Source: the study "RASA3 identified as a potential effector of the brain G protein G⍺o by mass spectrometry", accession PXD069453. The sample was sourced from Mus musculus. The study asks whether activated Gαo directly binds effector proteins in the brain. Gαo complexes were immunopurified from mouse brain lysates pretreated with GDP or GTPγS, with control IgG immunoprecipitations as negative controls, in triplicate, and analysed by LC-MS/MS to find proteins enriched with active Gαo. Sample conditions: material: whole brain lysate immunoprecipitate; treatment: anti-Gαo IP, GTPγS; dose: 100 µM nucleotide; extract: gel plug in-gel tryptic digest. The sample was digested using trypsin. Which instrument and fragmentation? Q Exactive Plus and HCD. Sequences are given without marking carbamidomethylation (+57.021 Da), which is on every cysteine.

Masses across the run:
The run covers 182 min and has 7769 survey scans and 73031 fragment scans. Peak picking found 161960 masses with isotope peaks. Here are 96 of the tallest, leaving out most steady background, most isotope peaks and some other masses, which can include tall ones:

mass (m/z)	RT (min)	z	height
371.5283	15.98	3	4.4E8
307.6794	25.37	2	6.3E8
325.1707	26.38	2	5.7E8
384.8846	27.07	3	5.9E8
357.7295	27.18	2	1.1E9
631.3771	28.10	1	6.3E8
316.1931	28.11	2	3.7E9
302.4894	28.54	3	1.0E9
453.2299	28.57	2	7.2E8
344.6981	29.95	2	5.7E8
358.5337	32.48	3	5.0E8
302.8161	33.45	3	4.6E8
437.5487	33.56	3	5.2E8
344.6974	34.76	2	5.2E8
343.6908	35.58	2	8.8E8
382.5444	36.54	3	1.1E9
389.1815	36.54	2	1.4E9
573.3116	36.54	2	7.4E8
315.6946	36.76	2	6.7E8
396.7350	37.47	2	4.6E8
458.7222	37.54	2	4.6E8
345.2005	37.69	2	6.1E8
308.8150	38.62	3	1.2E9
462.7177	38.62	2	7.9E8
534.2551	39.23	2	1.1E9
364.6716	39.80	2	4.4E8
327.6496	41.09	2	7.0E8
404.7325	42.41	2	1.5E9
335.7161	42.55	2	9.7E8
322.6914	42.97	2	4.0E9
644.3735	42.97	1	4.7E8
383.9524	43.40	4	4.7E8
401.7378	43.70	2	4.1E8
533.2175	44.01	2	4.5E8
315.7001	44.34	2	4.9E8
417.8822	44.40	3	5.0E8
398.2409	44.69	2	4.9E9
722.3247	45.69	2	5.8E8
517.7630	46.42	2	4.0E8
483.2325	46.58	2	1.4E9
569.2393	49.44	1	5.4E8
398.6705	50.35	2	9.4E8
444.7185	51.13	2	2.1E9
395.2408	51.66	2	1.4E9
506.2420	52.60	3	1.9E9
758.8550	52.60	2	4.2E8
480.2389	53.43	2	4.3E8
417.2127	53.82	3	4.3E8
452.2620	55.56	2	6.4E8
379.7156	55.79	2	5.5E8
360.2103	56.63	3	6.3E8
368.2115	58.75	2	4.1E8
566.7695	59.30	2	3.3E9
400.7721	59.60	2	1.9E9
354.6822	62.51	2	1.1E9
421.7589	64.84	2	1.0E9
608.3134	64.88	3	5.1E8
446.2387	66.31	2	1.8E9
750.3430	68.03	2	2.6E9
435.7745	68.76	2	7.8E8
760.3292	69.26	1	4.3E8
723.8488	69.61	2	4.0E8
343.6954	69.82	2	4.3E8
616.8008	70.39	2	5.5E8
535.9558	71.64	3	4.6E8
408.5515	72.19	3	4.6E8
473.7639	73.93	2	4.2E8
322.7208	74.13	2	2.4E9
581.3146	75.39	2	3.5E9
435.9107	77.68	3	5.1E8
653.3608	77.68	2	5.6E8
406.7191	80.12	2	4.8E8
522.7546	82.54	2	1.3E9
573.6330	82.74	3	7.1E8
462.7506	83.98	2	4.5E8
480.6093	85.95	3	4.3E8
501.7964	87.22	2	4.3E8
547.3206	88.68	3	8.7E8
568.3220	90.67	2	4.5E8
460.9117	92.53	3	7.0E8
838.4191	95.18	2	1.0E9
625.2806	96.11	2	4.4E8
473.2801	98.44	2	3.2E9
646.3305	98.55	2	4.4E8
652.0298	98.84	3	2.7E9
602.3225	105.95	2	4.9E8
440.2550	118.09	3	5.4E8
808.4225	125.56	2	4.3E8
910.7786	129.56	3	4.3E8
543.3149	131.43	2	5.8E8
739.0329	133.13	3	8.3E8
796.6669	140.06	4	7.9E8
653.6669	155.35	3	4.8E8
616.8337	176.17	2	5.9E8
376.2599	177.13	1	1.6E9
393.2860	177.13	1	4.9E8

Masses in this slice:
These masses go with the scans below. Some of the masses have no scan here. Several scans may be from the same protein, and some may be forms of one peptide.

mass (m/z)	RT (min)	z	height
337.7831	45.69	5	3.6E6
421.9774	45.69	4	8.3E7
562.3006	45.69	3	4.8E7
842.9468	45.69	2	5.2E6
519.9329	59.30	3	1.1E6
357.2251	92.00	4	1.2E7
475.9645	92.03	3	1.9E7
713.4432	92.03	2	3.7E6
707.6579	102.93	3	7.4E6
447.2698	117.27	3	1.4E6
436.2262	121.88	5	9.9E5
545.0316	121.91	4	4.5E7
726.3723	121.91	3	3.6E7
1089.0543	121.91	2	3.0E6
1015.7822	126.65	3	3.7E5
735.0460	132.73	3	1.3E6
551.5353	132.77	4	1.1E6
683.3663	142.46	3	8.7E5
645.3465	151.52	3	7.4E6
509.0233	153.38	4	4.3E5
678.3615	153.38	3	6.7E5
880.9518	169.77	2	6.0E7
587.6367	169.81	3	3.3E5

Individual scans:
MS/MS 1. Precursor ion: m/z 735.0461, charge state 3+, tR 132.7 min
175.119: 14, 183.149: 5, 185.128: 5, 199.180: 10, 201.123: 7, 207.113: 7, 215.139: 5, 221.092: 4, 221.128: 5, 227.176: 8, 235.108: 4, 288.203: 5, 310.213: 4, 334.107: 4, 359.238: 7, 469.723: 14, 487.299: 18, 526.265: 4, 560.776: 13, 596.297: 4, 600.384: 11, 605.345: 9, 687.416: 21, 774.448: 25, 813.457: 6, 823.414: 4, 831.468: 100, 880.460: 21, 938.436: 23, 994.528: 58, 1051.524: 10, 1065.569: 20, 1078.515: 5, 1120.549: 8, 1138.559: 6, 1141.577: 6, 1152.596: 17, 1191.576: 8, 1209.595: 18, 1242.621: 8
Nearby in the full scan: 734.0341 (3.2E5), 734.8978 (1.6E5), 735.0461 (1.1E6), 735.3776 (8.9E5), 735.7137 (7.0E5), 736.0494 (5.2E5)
Assignments:
ion	m/z
y1	175.119
y2	288.203
y3	359.238
y4	487.299
y5	600.384
y6	687.416
y7	774.448
y8	831.468
y9	994.528
y10	1065.569
y11	1152.596
b5	605.345
b7	823.414
b8	938.436
b8++	469.723
b9	1051.524
b9++	526.265
b10	1138.559
b11	1209.595
y8-H2O	813.457
b10-H2O	1120.549
b10-H2O++	560.776
b11-H2O	1191.576
b11-H2O++	596.297
int(AL)	185.128
int(LS)	201.123
int(AY-CO)	207.113
int(YG)	221.092
int(AY)	235.108
int(MSD)	334.107
Matches:
1. [+26.0157]-KHEALMSDLSAYGSSIQALR, 0.85
2. another sequence or form, 0.15
Protein: Spectrin alpha chain, non-erythrocytic 1 (Sptan1, P16546)

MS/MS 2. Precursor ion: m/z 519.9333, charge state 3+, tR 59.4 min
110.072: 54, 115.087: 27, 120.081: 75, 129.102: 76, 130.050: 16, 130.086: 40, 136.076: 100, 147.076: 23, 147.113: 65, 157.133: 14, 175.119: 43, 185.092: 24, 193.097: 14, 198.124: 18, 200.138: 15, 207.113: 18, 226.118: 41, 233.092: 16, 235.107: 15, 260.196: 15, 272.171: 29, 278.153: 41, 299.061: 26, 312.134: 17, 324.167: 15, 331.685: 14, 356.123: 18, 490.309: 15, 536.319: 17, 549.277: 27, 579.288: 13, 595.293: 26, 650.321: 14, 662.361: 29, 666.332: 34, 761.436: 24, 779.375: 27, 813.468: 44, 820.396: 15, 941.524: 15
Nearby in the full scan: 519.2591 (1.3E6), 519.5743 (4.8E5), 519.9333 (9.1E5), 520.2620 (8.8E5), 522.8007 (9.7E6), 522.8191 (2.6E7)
Assignments:
ion	m/z
y1	175.119
y2	272.171
y5	595.293
y6	666.332
b4++	226.118
b5	579.288
b6	650.321
b7	779.375
imm H	110.072
Matches:
1. HQ[+0.9840]ALQAEIAGHEPR, 0.55
2. HQALQ[+0.9840]AEIAGHEPR, 0.40
The peaks do not settle the modification site.
Protein: Spectrin alpha chain, non-erythrocytic 1 (Sptan1, P16546)

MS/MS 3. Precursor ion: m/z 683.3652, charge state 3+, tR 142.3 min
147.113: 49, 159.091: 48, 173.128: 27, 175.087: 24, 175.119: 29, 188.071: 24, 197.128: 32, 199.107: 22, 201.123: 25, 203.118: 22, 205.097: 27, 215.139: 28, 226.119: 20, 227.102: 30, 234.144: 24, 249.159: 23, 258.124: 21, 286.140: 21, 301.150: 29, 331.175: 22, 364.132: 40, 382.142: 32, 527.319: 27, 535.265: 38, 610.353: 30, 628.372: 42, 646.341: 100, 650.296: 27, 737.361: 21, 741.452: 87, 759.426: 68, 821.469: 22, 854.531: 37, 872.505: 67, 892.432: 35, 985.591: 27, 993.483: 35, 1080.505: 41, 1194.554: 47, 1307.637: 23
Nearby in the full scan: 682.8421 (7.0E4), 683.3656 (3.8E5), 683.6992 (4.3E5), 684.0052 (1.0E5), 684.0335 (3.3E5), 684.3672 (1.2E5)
Assignments:
ion	m/z
y1	147.113
y3	535.265
y4	650.296
y6	892.432
y7	993.483
y8	1080.505
y9	1194.554
y10	1307.637
b3	301.150
b5	527.319
b6	628.372
b7	741.452
b8	854.531
y2-H2O	331.175
b4-NH3++	199.107
b6-H2O	610.353
int(LT-H2O)	197.128
int(LT)	215.139
int(GDI)	286.140
imm W	159.091
Matches:
1. KGDILTLLNSTNKDWW[+15.9949]K, 0.60
2. KGDILTLLNSTNKDW[+15.9949]WK, 0.15
3. another sequence or form, 0.25
The peaks do not settle the modification site.
Protein: Spectrin alpha chain, non-erythrocytic 1 (Sptan1, P16546), if the peptide is right

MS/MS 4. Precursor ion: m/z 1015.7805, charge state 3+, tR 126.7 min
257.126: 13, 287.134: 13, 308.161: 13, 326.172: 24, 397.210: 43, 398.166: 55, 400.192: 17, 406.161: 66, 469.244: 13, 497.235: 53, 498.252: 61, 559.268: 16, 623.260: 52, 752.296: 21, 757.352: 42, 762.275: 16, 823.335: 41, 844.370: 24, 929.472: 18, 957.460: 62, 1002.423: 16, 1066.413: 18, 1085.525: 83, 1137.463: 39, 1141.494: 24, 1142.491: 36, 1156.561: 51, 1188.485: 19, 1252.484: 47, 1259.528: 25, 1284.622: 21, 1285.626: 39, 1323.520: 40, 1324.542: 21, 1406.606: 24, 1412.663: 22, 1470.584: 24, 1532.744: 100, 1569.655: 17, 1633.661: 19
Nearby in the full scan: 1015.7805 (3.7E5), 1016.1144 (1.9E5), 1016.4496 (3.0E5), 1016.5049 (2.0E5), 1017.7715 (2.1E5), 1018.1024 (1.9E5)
Assignments:
ion	m/z
y4	623.260
y5	752.296
y6	823.335
y8	1066.413
y9	1137.463
y10	1252.484
y11	1323.520
y12	1470.584
y13	1633.661
b3	400.192
b6	757.352
b7	844.370
b8	957.460
b9	1085.525
b10	1156.561
b11	1284.622
b12	1412.663
y8-CH4SO	1002.423
y10-CH4SO	1188.485
y11-CH4SO	1259.528
y13-CH4SO	1569.655
Matches:
1. RQDLEDSLQAQQYFADANEAES[+27.9949]WM[+15.9949]R, 0.60
2. RQDLEDSLQAQQYFADANEAES[+27.9949]W[+15.9949]MR, 0.30
3. another sequence or form, 0.10
The peaks do not settle the modification site.
Protein: Spectrin alpha chain, non-erythrocytic 1 (Sptan1, P16546)

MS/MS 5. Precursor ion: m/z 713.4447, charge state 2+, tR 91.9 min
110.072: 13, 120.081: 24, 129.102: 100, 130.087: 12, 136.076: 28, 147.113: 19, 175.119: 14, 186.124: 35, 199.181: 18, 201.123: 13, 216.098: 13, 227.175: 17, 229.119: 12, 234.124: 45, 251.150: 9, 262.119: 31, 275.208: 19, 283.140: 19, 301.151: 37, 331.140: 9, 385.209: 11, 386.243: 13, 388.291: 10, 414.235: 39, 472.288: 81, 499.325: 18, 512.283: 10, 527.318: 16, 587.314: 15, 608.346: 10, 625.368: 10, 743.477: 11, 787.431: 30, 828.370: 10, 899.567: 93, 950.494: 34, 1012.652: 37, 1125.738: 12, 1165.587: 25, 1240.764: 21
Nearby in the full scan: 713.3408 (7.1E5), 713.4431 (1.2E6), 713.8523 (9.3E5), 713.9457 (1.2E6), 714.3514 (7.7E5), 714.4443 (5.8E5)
Assignments:
ion	m/z
y1	147.113
y2	275.208
y3	388.291
y6	743.477
y8	899.567
y9	1012.652
y10	1125.738
y11	1240.764
b2	186.124
b3	301.151
b4	414.235
b5	527.318
y1-H2O	129.102
y1-NH3	130.087
b3-H2O	283.140
a4	386.243
a5	499.325
Matches:
1. GKDLIGVQNLLKK, 0.99
Protein: Spectrin alpha chain, non-erythrocytic 1 (Sptan1, P16546)
Probably mixed in: NFSQYSIDPVTR (2+), giving y1 175.119, b2 262.119, y4 472.288, y5 587.314, y7 787.431, y8 950.494, y10 1165.587

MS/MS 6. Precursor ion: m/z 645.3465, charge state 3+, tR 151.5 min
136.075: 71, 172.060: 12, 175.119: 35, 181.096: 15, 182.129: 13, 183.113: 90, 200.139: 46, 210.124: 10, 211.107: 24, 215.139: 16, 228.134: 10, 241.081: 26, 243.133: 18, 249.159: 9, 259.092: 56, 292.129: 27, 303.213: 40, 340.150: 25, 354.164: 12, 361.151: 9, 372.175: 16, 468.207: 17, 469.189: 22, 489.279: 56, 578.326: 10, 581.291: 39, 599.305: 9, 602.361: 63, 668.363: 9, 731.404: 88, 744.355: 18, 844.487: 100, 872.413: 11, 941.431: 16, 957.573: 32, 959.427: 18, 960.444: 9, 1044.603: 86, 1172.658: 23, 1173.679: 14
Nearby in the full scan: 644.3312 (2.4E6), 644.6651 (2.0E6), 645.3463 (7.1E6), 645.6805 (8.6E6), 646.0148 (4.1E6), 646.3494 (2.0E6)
Assignments:
ion	m/z
y1	175.119
y2	303.213
y4	489.279
y5	602.361
y6	731.404
y7	844.487
y8	957.573
y9	1044.603
y10	1172.658
y11++	668.363
b2	228.134
b5	599.305
y10-NH3++	578.326
b2-H2O	210.124
b2-NH3	211.107
b3-NH3	340.150
b4-H2O	468.207
b4-NH3	469.189
b5-H2O	581.291
b6-H2O	744.355
b7-H2O	872.413
a2	200.139
int(EL-CO)	215.139
int(EE-H2O)	241.081
int(EL)	243.133
int(EE)	259.092
int(YQ)	292.129
int(EEL-H2O)	354.164
int(EEL)	372.175
imm Y	136.075
Matches:
1. QVEELYQSLLELGEKR, 0.99
Protein: Spectrin alpha chain, non-erythrocytic 1 (Sptan1, P16546)

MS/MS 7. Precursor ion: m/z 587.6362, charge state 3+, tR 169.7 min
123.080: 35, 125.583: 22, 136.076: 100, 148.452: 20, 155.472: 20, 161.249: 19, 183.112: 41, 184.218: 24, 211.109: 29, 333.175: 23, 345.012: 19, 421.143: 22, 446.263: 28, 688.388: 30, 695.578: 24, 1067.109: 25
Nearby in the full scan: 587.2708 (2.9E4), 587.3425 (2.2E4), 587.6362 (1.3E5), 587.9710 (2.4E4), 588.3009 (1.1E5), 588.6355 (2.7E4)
Assignments:
ion	m/z
y3	333.175
y4	446.263
y6	688.388
b2	211.109
a2	183.112
imm Y	136.076
Matches:
1. [-17.0265]-QVEELYQSLLELGEK, 0.90
Protein: Spectrin alpha chain, non-erythrocytic 1 (Sptan1, P16546)

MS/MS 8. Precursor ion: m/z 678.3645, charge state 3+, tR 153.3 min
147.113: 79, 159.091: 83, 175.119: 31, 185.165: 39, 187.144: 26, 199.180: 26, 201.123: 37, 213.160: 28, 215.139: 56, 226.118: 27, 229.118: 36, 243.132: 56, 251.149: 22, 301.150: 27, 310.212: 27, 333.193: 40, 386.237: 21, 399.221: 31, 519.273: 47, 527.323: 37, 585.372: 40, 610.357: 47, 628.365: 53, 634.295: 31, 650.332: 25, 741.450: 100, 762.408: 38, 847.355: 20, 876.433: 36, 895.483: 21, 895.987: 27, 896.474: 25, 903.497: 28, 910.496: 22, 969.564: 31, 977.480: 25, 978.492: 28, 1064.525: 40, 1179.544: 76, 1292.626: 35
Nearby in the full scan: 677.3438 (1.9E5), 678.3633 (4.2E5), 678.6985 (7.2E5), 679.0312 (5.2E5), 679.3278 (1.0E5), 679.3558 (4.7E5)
Assignments:
ion	m/z
y1	147.113
y2	333.193
y3	519.273
y4	634.295
y6	876.433
y7	977.480
y8	1064.525
y9	1179.544
y10	1292.626
b3	301.150
b5	527.323
b6	628.365
b7	741.450
b9	969.564
b6-H2O	610.357
int(LT-CO)	187.144
int(DI-CO)	201.123
int(LT)	215.139
int(DI)	229.118
int(GDIL)	399.221
imm W	159.091
y7 iso1	978.492
Matches:
1. KGDILTLLN[+0.9840]STNKDWWK, 0.99
Protein: Spectrin alpha chain, non-erythrocytic 1 (Sptan1, P16546)

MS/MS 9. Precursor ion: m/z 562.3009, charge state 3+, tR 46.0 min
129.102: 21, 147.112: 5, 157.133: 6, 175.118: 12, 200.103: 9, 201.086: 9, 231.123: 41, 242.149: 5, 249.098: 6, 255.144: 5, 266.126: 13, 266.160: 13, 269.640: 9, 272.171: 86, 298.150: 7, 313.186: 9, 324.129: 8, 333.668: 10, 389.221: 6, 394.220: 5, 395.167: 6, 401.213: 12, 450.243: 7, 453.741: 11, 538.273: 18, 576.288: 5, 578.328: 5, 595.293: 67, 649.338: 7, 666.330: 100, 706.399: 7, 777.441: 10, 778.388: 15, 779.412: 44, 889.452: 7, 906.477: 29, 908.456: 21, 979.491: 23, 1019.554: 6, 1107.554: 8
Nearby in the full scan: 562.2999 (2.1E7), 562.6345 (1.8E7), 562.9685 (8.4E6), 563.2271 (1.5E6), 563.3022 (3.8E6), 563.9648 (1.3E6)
Assignments:
ion	m/z
y1	175.118
y2	272.171
y3	401.213
y4	538.273
y4++	269.640
y5	595.293
y5++	298.150
y6	666.330
y6++	333.668
y7	779.412
y8	908.456
y9	979.491
y10	1107.554
b2	266.160
b3	394.220
b6	706.399
b7	777.441
b7++	389.221
b8	906.477
b8++	453.741
b9	1019.554
y2-NH3	255.144
b8-NH3	889.452
int(QA)	200.103
int(AE)	201.086
int(LQ)	242.149
int(HQ)	266.126
int(QAL)	313.186
int(GHE)	324.129
int(AGHE)	395.167
int(HQAL)	450.243
Matches:
1. KHQALQAEIAGHEPR, 0.99
Protein: Spectrin alpha chain, non-erythrocytic 1 (Sptan1, P16546)

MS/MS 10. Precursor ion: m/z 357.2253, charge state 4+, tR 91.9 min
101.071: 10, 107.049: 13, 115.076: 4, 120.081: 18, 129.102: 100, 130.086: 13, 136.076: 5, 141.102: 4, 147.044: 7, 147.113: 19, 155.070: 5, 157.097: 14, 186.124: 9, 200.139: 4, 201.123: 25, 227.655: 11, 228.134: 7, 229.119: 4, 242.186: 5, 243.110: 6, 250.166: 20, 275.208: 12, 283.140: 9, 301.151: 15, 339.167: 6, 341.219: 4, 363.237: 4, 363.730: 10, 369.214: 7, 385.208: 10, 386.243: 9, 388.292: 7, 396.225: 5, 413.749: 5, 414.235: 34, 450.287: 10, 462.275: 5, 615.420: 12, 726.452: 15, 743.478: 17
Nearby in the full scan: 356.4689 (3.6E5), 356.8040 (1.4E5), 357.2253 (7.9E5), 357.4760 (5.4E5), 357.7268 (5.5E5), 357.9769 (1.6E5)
The same neutral mass as scan 5, in a different charge state and at about the same time. Recurring here: scan 5's b2, b3, b4, y1, y2, y3 and y6.
Assignments:
ion	m/z
y1	147.113
y2	275.208
y3	388.292
y5	615.420
y6	743.478
y8++	450.287
b2	186.124
b3	301.151
b4	414.235
y1-H2O	129.102
y1-NH3	130.086
y6-NH3	726.452
y6-NH3++	363.730
b3-H2O	283.140
b4-H2O	396.225
a4	386.243
int(NLL)	341.219
imm Q	101.071
Matches:
1. GKDLIGVQNLLKK, 0.99
Protein: Spectrin alpha chain, non-erythrocytic 1 (Sptan1, P16546)

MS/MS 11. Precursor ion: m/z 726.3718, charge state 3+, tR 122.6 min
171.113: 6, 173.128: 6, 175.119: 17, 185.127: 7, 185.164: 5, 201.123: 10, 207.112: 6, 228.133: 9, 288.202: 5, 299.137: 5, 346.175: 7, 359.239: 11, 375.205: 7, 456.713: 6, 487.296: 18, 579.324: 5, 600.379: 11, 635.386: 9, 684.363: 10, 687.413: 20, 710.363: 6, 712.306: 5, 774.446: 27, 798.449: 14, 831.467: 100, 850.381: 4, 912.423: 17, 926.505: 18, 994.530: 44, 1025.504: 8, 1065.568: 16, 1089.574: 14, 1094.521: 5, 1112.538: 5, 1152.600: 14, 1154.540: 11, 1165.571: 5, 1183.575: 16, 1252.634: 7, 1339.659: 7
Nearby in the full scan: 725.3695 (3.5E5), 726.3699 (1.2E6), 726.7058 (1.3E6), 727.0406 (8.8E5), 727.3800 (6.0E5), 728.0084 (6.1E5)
Against scan 1, the neutral mass is about 26.02 Da lighter. The peaks in common include scan 1's y4, y5, y6, y7, y8, y9, y10 and y11. Shifted by that mass, divided by the ion's charge: that scan's b5 to 579.324, b8 to 912.423, b8++ to 456.713, b9 to 1025.504, b10 to 1112.538.
Assignments:
ion	m/z
y1	175.119
y2	288.202
y3	359.239
y4	487.296
y5	600.379
y6	687.413
y7	774.446
y8	831.467
y9	994.530
y10	1065.568
y11	1152.600
b5	579.324
b6	710.363
b8	912.423
b8++	456.713
b9	1025.504
b10	1112.538
b11	1183.575
b10-H2O	1094.521
b11-H2O	1165.571
int(LS-CO)	173.128
int(AL)	185.127
int(LS)	201.123
Matches:
1. KHEALMSDLSAYGSSIQALR, 0.99
Protein: Spectrin alpha chain, non-erythrocytic 1 (Sptan1, P16546)

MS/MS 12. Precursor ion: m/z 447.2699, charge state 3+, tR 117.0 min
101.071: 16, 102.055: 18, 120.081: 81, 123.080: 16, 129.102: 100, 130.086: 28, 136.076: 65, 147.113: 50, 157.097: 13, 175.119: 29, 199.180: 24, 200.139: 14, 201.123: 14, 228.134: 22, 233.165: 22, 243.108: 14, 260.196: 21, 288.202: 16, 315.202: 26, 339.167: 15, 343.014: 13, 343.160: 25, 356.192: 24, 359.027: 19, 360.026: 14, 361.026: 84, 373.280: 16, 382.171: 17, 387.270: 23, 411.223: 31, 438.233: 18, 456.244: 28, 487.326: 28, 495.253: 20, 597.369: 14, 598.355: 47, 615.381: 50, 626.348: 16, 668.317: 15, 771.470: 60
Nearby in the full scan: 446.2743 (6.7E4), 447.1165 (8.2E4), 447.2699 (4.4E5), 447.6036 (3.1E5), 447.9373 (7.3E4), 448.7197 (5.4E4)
Assignments:
ion	m/z
y1	147.113
y2	260.196
y3	373.280
y4	487.326
y5	615.381
y7	771.470
b2	228.134
b3	343.160
b4	456.244
b6	626.348
y1-H2O	129.102
y1-NH3	130.086
y5-NH3	598.355
b4-H2O	438.233
a2	200.139
int(QNL)	356.192
imm Q	101.071
Matches:
1. [+42.0106]-GKDLIGVQNLLK, 0.75
2. GK[+42.0106]DLIGVQNLLK, 0.10
3. another sequence or form, 0.15
The peaks do not settle the modification site.
Protein: Spectrin alpha chain, non-erythrocytic 1 (Sptan1, P16546)

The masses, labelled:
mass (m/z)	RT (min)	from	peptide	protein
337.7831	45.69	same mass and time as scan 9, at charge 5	KHQALQAEIAGHEPR	Sptan1
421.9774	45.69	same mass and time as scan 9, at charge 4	KHQALQAEIAGHEPR	Sptan1
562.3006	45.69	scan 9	KHQALQAEIAGHEPR	Sptan1
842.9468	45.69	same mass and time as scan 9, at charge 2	KHQALQAEIAGHEPR	Sptan1
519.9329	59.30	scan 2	HQ[+0.9840]ALQAEIAGHEPR (site uncertain)	Sptan1
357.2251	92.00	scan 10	GKDLIGVQNLLKK	Sptan1
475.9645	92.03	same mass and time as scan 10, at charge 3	GKDLIGVQNLLKK	Sptan1
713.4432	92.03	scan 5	GKDLIGVQNLLKK	Sptan1
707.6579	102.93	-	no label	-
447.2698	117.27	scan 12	[+42.0106]-GKDLIGVQNLLK (site uncertain)	Sptan1
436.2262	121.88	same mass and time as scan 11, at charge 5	KHEALMSDLSAYGSSIQALR	Sptan1
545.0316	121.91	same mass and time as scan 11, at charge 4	KHEALMSDLSAYGSSIQALR	Sptan1
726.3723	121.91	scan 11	KHEALMSDLSAYGSSIQALR	Sptan1
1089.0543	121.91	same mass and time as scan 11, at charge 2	KHEALMSDLSAYGSSIQALR	Sptan1
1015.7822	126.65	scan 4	RQDLEDSLQAQQYFADANEAES[+27.9949]WM[+15.9949]R (site uncertain)	Sptan1
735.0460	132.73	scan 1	[+26.0157]-KHEALMSDLSAYGSSIQALR	Sptan1
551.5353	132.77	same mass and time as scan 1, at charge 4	[+26.0157]-KHEALMSDLSAYGSSIQALR	Sptan1
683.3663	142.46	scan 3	KGDILTLLNSTNKDWW[+15.9949]K (uncertain)	Sptan1, if the peptide is right
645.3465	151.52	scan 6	QVEELYQSLLELGEKR	Sptan1
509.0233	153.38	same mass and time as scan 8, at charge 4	KGDILTLLN[+0.9840]STNKDWWK	Sptan1
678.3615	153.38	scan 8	KGDILTLLN[+0.9840]STNKDWWK	Sptan1
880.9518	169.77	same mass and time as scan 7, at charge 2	[-17.0265]-QVEELYQSLLELGEK	Sptan1
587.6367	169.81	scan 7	[-17.0265]-QVEELYQSLLELGEK	Sptan1

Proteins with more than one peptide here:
- Scans 1, 2, 4, 5, 6, 7, 8, 9, 10, 11 and 12: 9 peptides of Spectrin alpha chain, non-erythrocytic 1 (Sptan1, P16546). These scans cover residues 813-839, 883-907, 931-950, 990-1006 and 1068-1083 of its 2472 residues. Scan 3 may belong here too.